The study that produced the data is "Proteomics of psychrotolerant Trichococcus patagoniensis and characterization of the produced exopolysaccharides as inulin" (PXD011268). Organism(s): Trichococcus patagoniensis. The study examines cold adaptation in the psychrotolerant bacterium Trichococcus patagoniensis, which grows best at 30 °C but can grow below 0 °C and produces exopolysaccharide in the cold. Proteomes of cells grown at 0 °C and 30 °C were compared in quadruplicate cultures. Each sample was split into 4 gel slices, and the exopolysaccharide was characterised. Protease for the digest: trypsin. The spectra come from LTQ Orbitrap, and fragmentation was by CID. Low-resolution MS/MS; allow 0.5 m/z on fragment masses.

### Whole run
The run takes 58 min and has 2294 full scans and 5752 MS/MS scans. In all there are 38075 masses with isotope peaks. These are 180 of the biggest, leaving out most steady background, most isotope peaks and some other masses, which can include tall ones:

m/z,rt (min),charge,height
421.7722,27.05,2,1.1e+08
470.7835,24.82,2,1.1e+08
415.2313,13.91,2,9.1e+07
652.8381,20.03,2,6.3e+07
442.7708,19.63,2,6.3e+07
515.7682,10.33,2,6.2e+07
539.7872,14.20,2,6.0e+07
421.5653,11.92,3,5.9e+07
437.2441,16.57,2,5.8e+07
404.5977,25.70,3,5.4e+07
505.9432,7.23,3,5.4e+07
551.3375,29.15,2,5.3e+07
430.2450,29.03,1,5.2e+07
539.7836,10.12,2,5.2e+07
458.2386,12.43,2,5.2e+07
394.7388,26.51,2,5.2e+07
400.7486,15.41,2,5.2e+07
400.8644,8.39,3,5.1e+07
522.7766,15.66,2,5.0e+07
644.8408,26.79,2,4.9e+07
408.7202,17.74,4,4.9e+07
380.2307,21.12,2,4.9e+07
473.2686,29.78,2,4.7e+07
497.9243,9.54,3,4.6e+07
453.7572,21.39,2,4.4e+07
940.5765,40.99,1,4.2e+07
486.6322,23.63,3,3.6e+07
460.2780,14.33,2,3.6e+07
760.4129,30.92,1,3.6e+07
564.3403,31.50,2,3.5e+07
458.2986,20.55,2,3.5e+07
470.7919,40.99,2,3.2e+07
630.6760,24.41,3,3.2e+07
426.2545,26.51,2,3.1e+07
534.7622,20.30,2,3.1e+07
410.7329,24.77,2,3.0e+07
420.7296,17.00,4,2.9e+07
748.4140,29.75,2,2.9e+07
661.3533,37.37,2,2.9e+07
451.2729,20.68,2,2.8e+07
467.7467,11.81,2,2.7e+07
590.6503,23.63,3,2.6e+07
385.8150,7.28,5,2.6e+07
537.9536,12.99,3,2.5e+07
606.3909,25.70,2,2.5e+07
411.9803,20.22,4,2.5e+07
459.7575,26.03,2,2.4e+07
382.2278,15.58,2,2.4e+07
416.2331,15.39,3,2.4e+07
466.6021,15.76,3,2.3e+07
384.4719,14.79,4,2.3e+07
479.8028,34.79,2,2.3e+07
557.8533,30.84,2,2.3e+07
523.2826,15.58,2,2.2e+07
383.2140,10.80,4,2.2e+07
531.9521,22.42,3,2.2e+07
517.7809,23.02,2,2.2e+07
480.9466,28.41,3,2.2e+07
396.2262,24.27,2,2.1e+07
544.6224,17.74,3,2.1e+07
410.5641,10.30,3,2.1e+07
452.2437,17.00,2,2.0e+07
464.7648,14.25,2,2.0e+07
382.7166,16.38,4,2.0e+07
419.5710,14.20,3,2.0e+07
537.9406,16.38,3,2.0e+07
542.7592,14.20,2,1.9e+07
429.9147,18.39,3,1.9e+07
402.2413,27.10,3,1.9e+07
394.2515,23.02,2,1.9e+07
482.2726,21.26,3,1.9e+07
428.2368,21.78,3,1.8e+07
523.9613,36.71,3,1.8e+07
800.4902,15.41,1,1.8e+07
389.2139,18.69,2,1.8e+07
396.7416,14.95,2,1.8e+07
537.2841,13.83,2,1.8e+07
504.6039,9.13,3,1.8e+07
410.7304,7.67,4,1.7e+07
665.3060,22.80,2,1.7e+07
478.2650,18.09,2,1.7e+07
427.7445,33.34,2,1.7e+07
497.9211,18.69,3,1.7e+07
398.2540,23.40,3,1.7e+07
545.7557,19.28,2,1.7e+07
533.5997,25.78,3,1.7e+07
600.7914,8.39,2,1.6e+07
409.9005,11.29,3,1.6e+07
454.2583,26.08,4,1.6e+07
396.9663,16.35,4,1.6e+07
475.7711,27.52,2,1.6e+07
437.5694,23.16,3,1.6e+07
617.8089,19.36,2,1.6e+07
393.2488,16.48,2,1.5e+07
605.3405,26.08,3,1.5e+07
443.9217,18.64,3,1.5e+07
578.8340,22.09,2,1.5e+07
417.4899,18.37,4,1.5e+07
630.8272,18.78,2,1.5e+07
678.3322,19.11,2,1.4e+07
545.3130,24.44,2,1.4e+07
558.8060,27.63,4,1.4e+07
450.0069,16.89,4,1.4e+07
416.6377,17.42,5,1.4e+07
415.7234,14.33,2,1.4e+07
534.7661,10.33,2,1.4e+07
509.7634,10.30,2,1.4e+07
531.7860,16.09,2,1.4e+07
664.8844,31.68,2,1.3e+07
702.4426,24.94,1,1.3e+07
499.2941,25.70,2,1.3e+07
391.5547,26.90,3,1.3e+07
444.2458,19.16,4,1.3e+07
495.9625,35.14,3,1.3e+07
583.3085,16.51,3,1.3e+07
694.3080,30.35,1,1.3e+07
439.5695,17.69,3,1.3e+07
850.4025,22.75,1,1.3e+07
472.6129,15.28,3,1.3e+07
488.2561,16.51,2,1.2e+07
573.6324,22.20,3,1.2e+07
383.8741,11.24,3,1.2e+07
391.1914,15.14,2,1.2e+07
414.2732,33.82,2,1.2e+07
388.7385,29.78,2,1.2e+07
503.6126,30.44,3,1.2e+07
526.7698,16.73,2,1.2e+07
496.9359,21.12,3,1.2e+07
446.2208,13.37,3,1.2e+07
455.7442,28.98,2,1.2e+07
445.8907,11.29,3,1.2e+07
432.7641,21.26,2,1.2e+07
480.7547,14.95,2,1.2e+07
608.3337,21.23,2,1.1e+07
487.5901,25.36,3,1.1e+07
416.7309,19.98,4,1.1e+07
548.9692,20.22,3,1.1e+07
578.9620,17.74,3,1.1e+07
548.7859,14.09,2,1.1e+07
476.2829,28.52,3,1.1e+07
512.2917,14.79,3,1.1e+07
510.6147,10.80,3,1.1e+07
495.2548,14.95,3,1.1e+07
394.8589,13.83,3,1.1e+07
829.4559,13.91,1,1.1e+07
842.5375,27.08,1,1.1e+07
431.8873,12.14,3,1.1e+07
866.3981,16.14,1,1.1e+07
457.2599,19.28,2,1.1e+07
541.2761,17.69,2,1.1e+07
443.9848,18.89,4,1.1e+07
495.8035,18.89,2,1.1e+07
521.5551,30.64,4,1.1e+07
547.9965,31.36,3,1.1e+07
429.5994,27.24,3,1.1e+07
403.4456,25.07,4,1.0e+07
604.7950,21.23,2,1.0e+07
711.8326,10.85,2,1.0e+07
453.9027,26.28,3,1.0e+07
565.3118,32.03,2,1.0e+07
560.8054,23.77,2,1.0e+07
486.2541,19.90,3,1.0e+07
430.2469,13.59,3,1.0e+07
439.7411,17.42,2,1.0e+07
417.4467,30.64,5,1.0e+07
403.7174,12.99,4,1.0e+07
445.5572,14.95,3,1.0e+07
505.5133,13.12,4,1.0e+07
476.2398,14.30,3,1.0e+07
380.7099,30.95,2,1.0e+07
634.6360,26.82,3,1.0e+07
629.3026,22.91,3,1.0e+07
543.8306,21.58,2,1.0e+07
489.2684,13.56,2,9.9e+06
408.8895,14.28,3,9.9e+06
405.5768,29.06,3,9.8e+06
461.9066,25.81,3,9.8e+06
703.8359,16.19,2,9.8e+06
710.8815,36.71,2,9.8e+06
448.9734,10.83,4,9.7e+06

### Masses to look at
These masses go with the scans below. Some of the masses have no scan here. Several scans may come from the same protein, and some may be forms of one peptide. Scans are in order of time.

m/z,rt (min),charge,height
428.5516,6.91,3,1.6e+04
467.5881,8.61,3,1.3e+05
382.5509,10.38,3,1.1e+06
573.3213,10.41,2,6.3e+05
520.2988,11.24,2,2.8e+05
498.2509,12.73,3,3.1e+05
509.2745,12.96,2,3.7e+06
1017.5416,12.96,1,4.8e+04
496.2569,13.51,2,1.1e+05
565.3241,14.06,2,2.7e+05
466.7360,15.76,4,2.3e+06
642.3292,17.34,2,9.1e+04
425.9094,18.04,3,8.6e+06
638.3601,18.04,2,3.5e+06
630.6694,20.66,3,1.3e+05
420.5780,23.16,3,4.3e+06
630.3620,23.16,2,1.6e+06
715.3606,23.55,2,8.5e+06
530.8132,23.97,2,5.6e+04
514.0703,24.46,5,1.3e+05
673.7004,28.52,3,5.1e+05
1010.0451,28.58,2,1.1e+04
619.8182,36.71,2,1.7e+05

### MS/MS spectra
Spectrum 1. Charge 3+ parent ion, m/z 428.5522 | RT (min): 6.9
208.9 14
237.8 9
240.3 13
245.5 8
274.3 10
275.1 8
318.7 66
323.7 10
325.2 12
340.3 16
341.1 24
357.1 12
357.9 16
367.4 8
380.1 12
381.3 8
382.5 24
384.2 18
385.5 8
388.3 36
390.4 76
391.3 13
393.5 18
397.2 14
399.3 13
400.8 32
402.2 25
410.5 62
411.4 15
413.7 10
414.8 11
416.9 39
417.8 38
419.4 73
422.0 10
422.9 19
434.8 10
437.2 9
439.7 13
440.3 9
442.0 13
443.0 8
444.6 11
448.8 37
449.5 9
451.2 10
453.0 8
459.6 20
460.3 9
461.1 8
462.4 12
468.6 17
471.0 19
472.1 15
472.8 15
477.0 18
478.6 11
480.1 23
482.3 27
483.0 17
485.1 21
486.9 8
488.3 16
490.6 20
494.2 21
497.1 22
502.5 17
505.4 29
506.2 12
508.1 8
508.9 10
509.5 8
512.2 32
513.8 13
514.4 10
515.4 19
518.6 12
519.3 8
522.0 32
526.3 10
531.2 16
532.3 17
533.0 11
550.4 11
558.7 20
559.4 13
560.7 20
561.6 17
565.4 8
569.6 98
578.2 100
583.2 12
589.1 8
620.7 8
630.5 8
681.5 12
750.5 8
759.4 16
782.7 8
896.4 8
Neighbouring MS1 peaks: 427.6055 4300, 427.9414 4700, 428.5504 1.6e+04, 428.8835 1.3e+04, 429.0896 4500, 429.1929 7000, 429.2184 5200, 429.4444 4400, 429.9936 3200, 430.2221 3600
Interpreted peaks:
mz,ion
388.3,y3 +LQK
390.4,y9³⁺
759.4,b6
896.4,b7 +H
448.8,b7²⁺
505.4,b8²⁺ +L
569.6,b9²⁺ +Q
380.1,b6²⁺ or b9³⁺
Matches:
1) DRETQEHLQK (45%)
2) none of these (55%)
Protein: Membrane protein insertase YidC (yidC, A0A2T5IIH7), if the peptide is right

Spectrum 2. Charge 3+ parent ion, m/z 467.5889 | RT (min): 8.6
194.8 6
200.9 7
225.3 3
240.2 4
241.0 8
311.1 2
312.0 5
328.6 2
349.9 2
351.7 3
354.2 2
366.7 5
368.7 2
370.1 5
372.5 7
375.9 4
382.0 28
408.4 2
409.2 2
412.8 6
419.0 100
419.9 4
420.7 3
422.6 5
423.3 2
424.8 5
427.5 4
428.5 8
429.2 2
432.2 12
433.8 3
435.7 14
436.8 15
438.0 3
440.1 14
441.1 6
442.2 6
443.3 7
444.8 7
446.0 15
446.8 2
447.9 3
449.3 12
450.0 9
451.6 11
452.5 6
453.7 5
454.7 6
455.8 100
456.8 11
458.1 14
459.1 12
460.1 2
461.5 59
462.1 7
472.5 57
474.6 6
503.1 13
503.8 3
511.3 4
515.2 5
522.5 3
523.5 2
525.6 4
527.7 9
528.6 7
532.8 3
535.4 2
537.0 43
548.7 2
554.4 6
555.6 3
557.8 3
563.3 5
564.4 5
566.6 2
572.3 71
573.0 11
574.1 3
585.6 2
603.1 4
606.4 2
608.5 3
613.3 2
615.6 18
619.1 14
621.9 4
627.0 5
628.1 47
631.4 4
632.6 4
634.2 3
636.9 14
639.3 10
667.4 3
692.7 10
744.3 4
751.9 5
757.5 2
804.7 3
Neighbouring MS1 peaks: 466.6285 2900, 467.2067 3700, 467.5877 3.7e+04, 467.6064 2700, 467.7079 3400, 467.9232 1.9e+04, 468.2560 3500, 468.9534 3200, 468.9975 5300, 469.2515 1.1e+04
Interpreted peaks:
mz,ion
432.2,y3 +REK
503.1,y4 +A
631.4,y5 +K
744.3,y6 +I
436.8,y7²⁺ +Q
472.5,y8²⁺ +A
537.0,y9²⁺ +E
572.3,y10²⁺ +A
382.0,y10³⁺
636.9,y11²⁺ +E
458.1,b4
450.0,b8²⁺
628.1,b11²⁺ +ARE
419.0,b11³⁺
527.7,y9-H2O²⁺
241.0,b2-NH3
440.1,b4-H2O
461.5,prec-H2O³⁺
Matches:
1) QEAEAQIKAREK (99%)
Protein: Membrane protein insertase YidC (yidC, A0A2T5IIH7)

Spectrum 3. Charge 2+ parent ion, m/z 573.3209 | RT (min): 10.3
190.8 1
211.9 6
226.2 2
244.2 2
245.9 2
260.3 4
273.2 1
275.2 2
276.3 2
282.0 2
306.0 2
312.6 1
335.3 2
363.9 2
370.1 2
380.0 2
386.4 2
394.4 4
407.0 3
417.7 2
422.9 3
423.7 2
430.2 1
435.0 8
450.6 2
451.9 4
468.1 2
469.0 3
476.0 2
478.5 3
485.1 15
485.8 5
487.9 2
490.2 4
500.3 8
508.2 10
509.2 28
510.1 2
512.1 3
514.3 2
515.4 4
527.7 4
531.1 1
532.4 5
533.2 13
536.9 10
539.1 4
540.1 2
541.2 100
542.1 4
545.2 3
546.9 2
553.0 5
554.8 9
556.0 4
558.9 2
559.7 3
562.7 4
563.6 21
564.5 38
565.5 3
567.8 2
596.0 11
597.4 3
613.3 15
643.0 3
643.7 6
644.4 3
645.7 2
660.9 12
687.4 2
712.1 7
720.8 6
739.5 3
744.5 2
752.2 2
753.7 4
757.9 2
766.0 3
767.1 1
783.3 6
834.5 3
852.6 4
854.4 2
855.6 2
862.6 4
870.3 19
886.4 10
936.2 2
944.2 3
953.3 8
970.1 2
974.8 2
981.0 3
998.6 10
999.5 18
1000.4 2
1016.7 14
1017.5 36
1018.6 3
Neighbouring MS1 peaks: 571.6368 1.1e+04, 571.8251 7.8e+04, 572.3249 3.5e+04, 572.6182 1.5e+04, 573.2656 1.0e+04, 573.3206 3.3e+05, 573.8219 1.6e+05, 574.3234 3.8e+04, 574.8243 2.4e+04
Interpreted peaks:
mz,ion
485.1,y4
613.3,y5 +Q
783.3,y7 +AV
870.3,y8 +S
1017.5,y9 +M(+15.99)
509.2,y9²⁺
533.2,b5
886.4,b8 +QPQ
999.5,b9 +I
564.5,prec-H2O²⁺
1018.6,y9+i
Matches:
1) KM(+15.99)SAVQPQIK (99%)
Protein: Membrane protein insertase YidC (yidC, A0A2T5IIH7)

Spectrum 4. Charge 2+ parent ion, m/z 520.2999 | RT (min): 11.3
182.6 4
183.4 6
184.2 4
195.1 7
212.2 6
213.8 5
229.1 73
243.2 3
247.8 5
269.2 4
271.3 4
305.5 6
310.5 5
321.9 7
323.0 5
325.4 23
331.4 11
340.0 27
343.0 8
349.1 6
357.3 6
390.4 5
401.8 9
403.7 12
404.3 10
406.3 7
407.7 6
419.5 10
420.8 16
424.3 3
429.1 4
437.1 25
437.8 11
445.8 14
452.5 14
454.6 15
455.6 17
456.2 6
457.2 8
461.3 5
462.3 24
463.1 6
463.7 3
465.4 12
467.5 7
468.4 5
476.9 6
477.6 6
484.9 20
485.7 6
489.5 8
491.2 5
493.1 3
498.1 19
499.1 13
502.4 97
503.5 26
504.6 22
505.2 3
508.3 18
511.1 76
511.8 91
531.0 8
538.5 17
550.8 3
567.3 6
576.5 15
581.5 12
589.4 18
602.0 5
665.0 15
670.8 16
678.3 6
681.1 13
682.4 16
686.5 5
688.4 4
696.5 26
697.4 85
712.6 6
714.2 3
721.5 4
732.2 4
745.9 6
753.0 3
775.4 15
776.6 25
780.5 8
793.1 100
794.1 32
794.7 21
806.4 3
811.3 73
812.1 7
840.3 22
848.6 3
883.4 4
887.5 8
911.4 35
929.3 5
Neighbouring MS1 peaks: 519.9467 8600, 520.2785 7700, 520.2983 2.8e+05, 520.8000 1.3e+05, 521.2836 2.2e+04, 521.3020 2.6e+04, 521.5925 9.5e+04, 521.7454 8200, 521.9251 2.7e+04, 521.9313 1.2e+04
Interpreted peaks:
mz,ion
343.0,y3 +NPL
682.4,y6 +PNK
840.3,y8 +GT
420.8,y8²⁺
911.4,y9 +A
697.4,b7
811.3,b8 +N
340.0,b4-H2O
437.1,b5-H2O
229.1,y2 or a3
511.1,prec-H2O²⁺
812.1,b8+i
Matches:
1) KAGTPNKNPL (98%)
Protein: Ribosomal RNA small subunit methyltransferase G (rsmG, A0A2T5IID8)

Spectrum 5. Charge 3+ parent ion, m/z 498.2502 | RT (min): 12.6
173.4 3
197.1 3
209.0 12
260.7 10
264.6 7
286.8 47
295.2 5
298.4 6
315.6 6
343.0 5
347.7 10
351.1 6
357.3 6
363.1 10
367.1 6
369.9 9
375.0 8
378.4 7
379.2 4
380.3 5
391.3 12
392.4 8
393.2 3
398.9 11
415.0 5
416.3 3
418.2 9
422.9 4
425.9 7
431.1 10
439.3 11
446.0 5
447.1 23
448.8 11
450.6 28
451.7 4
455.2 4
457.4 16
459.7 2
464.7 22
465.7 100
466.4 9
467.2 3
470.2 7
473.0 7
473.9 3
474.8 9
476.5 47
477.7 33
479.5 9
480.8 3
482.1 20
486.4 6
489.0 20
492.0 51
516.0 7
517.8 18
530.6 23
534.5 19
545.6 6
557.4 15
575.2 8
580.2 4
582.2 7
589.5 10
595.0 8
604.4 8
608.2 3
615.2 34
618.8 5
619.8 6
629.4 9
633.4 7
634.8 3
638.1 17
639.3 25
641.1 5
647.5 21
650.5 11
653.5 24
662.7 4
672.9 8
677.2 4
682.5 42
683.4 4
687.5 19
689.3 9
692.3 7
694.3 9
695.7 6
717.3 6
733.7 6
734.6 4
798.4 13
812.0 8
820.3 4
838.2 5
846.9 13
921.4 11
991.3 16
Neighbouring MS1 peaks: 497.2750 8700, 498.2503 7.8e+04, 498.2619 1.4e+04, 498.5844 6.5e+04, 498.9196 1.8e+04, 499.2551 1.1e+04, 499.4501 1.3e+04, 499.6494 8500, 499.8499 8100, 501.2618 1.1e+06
Interpreted peaks: no assignments
Matches: no reliable match

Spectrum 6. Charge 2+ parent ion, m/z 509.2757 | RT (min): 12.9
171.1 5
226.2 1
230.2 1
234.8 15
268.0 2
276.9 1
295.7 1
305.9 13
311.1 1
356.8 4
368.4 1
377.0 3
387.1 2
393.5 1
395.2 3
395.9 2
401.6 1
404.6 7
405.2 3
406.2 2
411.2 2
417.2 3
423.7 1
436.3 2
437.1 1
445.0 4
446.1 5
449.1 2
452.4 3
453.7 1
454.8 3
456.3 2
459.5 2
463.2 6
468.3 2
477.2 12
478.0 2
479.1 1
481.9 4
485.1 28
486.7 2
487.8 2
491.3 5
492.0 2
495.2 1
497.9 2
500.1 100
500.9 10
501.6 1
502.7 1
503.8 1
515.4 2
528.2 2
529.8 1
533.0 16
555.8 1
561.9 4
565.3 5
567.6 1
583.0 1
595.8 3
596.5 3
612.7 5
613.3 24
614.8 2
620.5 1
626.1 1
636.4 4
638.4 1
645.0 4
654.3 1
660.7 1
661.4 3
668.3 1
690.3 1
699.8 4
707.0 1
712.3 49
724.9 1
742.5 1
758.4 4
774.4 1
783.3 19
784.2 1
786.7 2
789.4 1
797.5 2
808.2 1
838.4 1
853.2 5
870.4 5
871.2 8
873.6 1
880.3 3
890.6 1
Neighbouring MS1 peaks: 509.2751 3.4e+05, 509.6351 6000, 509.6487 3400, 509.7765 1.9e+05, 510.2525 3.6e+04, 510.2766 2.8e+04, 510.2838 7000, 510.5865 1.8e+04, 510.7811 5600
Relative to scan 3, this peptide measures about 128.09 Da lighter. The peaks in common include that scan's y4, y5, y7 and y8. Moved by the same mass: scan 3's b9 to 871.2 (b8 here).
Interpreted peaks:
mz,ion
485.1,y4
613.3,y5 +Q
712.3,y6 +V
783.3,y7 +A
870.4,y8 +S
234.8,b2 +M(+15.99)S
305.9,b3 +A
533.0,b5 +VQ
871.2,b8 +PQI
387.1,b4-H2O
377.0,a4
500.1,prec-H2O²⁺
784.2,y7+i
Matches:
1) M(+15.99)SAVQPQIK (99%)
Protein: Membrane protein insertase YidC (yidC, A0A2T5IIH7)

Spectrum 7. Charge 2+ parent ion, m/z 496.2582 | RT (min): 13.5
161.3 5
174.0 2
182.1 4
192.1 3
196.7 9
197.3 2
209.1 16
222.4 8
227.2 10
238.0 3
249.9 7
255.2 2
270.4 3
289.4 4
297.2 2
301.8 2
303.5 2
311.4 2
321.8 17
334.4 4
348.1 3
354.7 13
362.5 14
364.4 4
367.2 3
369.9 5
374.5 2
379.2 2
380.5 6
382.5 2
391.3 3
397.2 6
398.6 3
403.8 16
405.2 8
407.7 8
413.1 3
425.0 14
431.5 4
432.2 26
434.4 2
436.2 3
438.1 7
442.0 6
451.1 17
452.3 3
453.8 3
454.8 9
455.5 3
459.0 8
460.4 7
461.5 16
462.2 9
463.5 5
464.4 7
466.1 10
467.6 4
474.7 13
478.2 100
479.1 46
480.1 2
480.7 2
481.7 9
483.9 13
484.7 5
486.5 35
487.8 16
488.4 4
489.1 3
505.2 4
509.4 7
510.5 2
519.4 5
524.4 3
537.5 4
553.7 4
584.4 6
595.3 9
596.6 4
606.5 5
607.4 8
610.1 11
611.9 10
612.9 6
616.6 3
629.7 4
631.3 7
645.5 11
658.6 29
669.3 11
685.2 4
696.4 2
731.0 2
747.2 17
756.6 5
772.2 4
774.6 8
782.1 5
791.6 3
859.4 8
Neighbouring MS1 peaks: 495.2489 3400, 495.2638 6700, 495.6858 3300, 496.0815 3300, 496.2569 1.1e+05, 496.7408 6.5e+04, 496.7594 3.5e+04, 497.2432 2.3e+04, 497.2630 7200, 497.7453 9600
Interpreted peaks: no assignments
Matches: unknown

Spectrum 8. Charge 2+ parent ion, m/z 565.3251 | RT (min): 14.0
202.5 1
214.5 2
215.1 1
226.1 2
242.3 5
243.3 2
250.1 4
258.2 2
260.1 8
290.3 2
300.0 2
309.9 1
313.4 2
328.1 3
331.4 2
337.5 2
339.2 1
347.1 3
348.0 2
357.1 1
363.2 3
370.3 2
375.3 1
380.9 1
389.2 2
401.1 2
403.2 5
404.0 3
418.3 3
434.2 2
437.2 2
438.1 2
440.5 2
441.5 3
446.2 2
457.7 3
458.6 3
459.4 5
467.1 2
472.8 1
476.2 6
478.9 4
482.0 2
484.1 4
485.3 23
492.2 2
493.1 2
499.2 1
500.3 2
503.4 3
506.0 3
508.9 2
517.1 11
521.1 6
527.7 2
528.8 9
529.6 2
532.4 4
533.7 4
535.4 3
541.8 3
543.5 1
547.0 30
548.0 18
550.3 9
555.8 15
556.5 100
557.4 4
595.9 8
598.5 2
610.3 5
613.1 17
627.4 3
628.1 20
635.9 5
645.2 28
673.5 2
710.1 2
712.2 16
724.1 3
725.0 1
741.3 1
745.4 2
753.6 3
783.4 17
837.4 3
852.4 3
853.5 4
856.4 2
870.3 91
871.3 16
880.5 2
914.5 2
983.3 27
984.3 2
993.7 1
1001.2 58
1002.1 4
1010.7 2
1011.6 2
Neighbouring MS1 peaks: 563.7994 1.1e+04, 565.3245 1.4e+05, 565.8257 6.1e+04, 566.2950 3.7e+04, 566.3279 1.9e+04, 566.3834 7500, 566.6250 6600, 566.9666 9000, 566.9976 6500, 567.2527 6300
Compared with scan 3, this peptide measures about 15.99 Da lighter. Recurring here: scan 3's y4, y5 and y7. Shifted by that mass: that scan's b5 to 517.1, b9 to 983.3, y9 to 1001.2.
Interpreted peaks:
mz,ion
485.3,y4
613.1,y5 +Q
712.2,y6 +V
783.4,y7 +A
1001.2,y9 +MS
347.1,b3 +KMS
517.1,b5 +AV
645.2,b6 +Q
983.3,b9 +PQI
467.1,y4-H2O
628.1,b6-NH3
724.1,b7-H2O
260.1,y2 or b2
870.3,y8 or b8
556.5,prec-H2O²⁺
725.0,b7-H2O+i
984.3,b9+i
1002.1,y9+i
Matches:
1) KMSAVQPQIK (99%)
Protein: Membrane protein insertase YidC (yidC, A0A2T5IIH7)

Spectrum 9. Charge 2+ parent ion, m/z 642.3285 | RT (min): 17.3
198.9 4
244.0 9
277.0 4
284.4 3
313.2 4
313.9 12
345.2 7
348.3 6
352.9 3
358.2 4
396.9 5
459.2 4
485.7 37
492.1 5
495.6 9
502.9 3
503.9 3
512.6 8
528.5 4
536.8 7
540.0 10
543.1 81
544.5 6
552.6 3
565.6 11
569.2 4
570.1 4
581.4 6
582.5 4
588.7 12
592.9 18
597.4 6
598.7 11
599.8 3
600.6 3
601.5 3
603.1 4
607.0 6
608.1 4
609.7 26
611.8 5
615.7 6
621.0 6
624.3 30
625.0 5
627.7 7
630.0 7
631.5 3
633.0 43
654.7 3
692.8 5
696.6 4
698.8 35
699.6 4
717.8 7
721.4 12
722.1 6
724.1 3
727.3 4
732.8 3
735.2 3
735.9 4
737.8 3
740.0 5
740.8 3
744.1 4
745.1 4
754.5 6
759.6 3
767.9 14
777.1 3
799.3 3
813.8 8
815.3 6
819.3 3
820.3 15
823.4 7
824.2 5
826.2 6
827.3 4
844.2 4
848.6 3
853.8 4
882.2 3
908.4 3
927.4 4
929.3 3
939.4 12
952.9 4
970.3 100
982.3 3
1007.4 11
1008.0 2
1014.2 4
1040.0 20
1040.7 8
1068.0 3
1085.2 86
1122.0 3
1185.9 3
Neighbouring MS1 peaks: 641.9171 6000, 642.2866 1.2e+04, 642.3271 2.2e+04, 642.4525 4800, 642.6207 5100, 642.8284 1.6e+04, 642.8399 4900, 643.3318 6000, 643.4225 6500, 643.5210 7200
Interpreted peaks:
mz,ion
244.0,y2 +PK
345.2,y3 +T
970.3,y9
485.7,y9²⁺
1085.2,y10 +D
543.1,y10²⁺
592.9,y11²⁺ +V
198.9,b2 +VV
313.9,b3 +D
540.0,b5 +PE
826.2,b8 +GND
939.4,b9 +I
633.0,prec-H2O²⁺
827.3,b8+i
Matches:
1) VVDPEGNDITPK (99%)
Protein: UPF0291 protein C8U37_12911 (C8U37_12911, A0A2T5I954)

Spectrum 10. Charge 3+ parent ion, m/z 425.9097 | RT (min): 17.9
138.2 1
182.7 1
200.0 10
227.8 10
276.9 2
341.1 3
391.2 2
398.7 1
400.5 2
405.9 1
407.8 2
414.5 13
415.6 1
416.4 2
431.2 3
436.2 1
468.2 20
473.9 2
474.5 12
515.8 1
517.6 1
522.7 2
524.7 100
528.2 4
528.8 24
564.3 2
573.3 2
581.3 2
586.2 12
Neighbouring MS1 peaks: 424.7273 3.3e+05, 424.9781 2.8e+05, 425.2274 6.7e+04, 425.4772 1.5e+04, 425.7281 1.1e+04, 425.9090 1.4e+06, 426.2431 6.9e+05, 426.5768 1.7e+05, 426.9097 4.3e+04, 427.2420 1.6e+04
Interpreted peaks:
mz,ion
468.2,y8²⁺
524.7,y9²⁺ +L
581.3,y10²⁺ +L
341.1,b3 +NLL
200.0,a2
Matches:
1) NLLSQQGIM(+15.99)KK (90%)
Protein: Small ribosomal subunit protein bS16 (rpsP, A0A2T5IAE5)

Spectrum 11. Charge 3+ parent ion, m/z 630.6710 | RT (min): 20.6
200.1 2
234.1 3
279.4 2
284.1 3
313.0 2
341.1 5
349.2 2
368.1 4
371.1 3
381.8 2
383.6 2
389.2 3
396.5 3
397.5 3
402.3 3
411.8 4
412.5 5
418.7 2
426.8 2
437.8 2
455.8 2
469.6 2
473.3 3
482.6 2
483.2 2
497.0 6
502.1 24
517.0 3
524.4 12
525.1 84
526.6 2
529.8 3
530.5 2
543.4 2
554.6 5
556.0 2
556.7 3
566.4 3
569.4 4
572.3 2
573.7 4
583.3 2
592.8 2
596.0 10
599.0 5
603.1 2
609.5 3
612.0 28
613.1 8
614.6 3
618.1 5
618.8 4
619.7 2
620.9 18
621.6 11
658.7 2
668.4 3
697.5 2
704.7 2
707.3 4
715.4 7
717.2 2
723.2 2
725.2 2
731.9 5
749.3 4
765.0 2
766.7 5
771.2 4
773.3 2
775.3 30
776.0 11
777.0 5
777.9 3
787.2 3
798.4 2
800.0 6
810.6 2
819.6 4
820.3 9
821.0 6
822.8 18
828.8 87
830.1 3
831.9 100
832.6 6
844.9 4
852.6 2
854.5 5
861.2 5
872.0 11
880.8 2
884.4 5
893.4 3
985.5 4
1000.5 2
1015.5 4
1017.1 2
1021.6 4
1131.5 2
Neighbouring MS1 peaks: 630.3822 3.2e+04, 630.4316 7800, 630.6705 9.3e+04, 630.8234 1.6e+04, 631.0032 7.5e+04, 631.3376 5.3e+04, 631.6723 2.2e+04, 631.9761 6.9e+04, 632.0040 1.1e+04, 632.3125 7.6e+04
Relative to scan 10, the neutral mass is about 614.28 Da heavier. Shared peaks include scan 10's b3. Moved by the same mass, divided by the ion's charge: scan 10's y8²⁺ to 775.3 (y13²⁺ here), y9²⁺ to 831.9 (y14²⁺ here).
Interpreted peaks:
mz,ion
234.1,y2 +SK
349.2,y3 +D
775.3,y13²⁺
831.9,y14²⁺ +L
341.1,b3 +NLL
854.5,b8
828.8,b14²⁺
822.8,y14-H2O²⁺
200.1,a2
820.3,b14-H2O²⁺ or b14-NH3²⁺
Matches:
1) NLLSQQGIM(+15.99)KKFHDSK (80%)
2) NLLSQQGIMKKFH(+15.99)DSK (15%)
Protein: Small ribosomal subunit protein bS16 (rpsP, A0A2T5IAE5)

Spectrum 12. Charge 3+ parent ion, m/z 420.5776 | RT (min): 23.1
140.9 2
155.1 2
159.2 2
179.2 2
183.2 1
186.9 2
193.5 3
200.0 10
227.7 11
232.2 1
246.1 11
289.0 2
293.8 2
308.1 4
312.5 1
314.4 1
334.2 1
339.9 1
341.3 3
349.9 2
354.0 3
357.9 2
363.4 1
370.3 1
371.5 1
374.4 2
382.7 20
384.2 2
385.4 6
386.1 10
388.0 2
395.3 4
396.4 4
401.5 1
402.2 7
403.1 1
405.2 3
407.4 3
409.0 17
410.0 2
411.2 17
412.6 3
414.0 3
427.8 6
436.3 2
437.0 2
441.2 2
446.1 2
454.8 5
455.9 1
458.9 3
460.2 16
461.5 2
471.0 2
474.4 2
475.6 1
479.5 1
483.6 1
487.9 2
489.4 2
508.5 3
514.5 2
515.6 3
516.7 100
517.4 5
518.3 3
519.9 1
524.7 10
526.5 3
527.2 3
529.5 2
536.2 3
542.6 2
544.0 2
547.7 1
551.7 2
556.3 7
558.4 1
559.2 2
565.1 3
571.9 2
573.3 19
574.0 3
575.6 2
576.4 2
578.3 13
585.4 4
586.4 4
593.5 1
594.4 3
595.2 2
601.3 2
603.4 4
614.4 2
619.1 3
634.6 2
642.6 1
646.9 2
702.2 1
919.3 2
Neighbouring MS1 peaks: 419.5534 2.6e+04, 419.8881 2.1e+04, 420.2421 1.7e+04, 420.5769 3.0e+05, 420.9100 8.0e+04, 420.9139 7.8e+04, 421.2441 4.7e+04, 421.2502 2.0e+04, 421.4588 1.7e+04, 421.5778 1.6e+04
Compared with scan 10, the neutral mass is about 16.00 Da lighter. Shifted by that mass, divided by the ion's charge: that scan's y8²⁺ to 460.2, y9²⁺ to 516.7, y10²⁺ to 573.3.
Interpreted peaks:
mz,ion
460.2,y8²⁺
516.7,y9²⁺ +L
573.3,y10²⁺ +L
227.7,b2 +NL
Matches:
1) NLLSQQGIMKK (95%)
Protein: Small ribosomal subunit protein bS16 (rpsP, A0A2T5IAE5)

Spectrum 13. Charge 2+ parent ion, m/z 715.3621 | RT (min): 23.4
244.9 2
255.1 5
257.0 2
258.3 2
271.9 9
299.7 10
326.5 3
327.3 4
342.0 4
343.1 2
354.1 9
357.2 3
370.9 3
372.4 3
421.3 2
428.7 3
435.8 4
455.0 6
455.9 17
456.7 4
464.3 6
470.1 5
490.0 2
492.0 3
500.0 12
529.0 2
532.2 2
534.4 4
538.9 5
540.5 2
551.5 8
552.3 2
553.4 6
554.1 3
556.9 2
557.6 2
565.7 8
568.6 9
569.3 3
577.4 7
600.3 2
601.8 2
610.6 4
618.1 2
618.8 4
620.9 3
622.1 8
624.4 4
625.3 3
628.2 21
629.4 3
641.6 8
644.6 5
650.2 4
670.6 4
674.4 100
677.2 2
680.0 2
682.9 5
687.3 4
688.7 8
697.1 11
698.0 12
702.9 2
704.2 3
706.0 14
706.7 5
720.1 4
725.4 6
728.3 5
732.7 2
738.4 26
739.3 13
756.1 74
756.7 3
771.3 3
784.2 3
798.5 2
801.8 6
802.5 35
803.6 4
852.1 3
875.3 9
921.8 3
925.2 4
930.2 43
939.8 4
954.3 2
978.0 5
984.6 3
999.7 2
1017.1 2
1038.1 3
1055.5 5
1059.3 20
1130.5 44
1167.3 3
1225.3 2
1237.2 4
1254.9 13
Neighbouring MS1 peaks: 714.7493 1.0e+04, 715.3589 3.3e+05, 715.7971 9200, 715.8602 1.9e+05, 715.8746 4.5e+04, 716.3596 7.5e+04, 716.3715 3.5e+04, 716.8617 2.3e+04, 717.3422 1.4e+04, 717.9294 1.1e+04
Interpreted peaks:
mz,ion
490.0,y4
674.4,y6 +PS
802.5,y7 +Q
930.2,y9 +GA
1059.3,y10 +E
1130.5,y11 +A
299.7,b2 +WL
500.0,b4 +AE
628.2,b6 +GA
756.1,b7 +Q
257.0,y2-NH3
784.2,y7-H2O
354.1,b3-NH3
738.4,b7-H2O
271.9,a2
706.0,prec-H2O²⁺
629.4,b6+i
739.3,b7-H2O+i
803.6,y7+i
Matches:
1) WLAEGAQPSDTVR (99%)
Protein: Small ribosomal subunit protein bS16 (rpsP, A0A2T5IAE5)

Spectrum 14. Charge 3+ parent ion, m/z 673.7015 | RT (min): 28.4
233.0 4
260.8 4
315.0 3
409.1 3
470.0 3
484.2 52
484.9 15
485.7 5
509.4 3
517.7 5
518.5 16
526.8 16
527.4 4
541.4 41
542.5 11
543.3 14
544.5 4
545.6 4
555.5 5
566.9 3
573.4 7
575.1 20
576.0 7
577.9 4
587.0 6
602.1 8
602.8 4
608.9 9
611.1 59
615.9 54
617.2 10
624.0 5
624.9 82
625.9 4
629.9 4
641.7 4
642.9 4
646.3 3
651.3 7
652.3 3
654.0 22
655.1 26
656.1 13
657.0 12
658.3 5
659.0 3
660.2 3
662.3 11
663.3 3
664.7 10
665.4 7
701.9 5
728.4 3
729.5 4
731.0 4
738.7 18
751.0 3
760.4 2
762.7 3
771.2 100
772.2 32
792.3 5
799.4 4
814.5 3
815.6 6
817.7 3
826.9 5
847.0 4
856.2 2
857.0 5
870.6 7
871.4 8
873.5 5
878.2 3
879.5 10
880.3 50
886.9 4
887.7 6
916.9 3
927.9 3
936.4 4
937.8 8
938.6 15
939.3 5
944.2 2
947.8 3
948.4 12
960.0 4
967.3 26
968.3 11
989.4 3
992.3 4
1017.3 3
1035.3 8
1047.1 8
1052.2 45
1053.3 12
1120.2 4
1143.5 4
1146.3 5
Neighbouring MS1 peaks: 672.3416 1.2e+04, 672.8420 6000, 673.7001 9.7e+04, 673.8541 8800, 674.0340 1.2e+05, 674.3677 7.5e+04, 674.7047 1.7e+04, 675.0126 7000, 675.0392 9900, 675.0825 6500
Interpreted peaks:
mz,ion
543.3,y5
771.2,y7 +VE
967.3,y9 +PV
484.2,y9²⁺
541.4,y10²⁺ +N
880.3,y16²⁺
617.2,b5
938.6,b8 +GTY
526.8,b9²⁺ +N
575.1,b10²⁺ +P
738.7,b13²⁺ +VVE
655.1,y6-NH3
615.9,b11-H2O²⁺
233.0,a2
624.9,b11²⁺ or y17³⁺
656.1,y6-NH3+i
772.2,y7+i
968.3,y9+i
Matches:
1) FIEKVGTYNPVVEPAEVK (99%)
Protein: Small ribosomal subunit protein bS16 (rpsP, A0A2T5IAE5)

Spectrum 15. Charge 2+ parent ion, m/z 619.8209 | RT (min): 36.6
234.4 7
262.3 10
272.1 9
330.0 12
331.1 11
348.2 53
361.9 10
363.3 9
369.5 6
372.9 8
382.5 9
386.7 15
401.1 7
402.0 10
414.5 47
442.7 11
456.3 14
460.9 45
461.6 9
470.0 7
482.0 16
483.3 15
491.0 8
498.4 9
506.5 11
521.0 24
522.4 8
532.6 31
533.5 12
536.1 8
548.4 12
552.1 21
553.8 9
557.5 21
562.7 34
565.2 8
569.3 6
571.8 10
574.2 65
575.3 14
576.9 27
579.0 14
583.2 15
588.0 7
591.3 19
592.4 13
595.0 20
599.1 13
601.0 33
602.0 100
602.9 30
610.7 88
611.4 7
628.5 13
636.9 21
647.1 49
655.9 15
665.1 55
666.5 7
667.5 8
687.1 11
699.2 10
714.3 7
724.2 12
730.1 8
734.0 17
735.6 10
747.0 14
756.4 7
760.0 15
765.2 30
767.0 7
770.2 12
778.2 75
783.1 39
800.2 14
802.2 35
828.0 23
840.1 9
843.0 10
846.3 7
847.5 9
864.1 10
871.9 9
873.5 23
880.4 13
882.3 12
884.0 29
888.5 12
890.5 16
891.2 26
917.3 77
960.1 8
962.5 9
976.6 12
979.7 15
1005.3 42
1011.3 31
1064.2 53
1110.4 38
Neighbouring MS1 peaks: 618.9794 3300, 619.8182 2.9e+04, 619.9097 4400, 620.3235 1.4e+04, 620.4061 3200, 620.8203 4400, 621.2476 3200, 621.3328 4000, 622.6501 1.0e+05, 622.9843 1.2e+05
Interpreted peaks:
mz,ion
348.2,y3 +NSK
460.9,y4 +L
574.2,y5 +L
687.1,y6 +I
802.2,y7 +D
917.3,y8 +D
1064.2,y9 +F
532.6,y9²⁺
552.1,b5
665.1,b6 +I
778.2,b7 +L
891.2,b8 +L
1005.3,b9 +N
330.0,y3-H2O
647.1,b6-H2O
610.7,prec-H2O²⁺
575.3,y5+i
Matches:
1) SSFDDILLNSK (99%)
Protein: UPF0291 protein C8U37_12911 (C8U37_12911, A0A2T5I954)

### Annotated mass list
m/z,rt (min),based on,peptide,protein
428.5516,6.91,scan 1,DRETQEHLQK (only a guess),"yidC, if the peptide is right"
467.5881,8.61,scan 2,QEAEAQIKAREK,yidC
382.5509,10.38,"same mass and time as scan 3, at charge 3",KM(+15.99)SAVQPQIK,yidC
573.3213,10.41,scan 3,KM(+15.99)SAVQPQIK,yidC
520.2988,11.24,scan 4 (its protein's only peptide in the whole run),KAGTPNKNPL,rsmG (rests on one peptide)
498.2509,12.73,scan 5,unlabelled,-
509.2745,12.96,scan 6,M(+15.99)SAVQPQIK,yidC
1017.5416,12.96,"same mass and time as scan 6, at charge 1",M(+15.99)SAVQPQIK,yidC
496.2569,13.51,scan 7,unlabelled,-
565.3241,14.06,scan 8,KMSAVQPQIK,yidC
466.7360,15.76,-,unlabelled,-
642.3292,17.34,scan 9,VVDPEGNDITPK,UPF0291 protein C8U37_12911 (A0A2T5I954)
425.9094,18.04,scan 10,NLLSQQGIM(+15.99)KK,rpsP
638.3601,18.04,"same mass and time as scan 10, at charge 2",NLLSQQGIM(+15.99)KK,rpsP
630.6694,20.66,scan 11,NLLSQQGIM(+15.99)KKFHDSK (site uncertain),rpsP
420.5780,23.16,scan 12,NLLSQQGIMKK,rpsP
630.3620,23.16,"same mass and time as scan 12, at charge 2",NLLSQQGIMKK,rpsP
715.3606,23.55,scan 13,WLAEGAQPSDTVR,rpsP
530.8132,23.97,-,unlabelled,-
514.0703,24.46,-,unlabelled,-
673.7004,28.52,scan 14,FIEKVGTYNPVVEPAEVK,rpsP
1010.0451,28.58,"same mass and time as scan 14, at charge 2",FIEKVGTYNPVVEPAEVK,rpsP
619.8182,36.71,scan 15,SSFDDILLNSK,UPF0291 protein C8U37_12911 (A0A2T5I954)

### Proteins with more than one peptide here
- Scans 2, 3, 6 and 8: 3 peptides of Membrane protein insertase YidC (yidC, A0A2T5IIH7). These scans cover residues 87-96 and 251-262 of its 276 residues. Scan 1 may belong here too.
- Scans 9 and 15: 2 peptides of UPF0291 protein C8U37_12911 (C8U37_12911, A0A2T5I954). These scans cover residues 42-64 of its 98 residues.
- Scans 10, 11, 12, 13 and 14: 4 peptides of Small ribosomal subunit protein bS16 (rpsP, A0A2T5IAE5). These scans cover residues 33-50 and 59-87 of its 90 residues.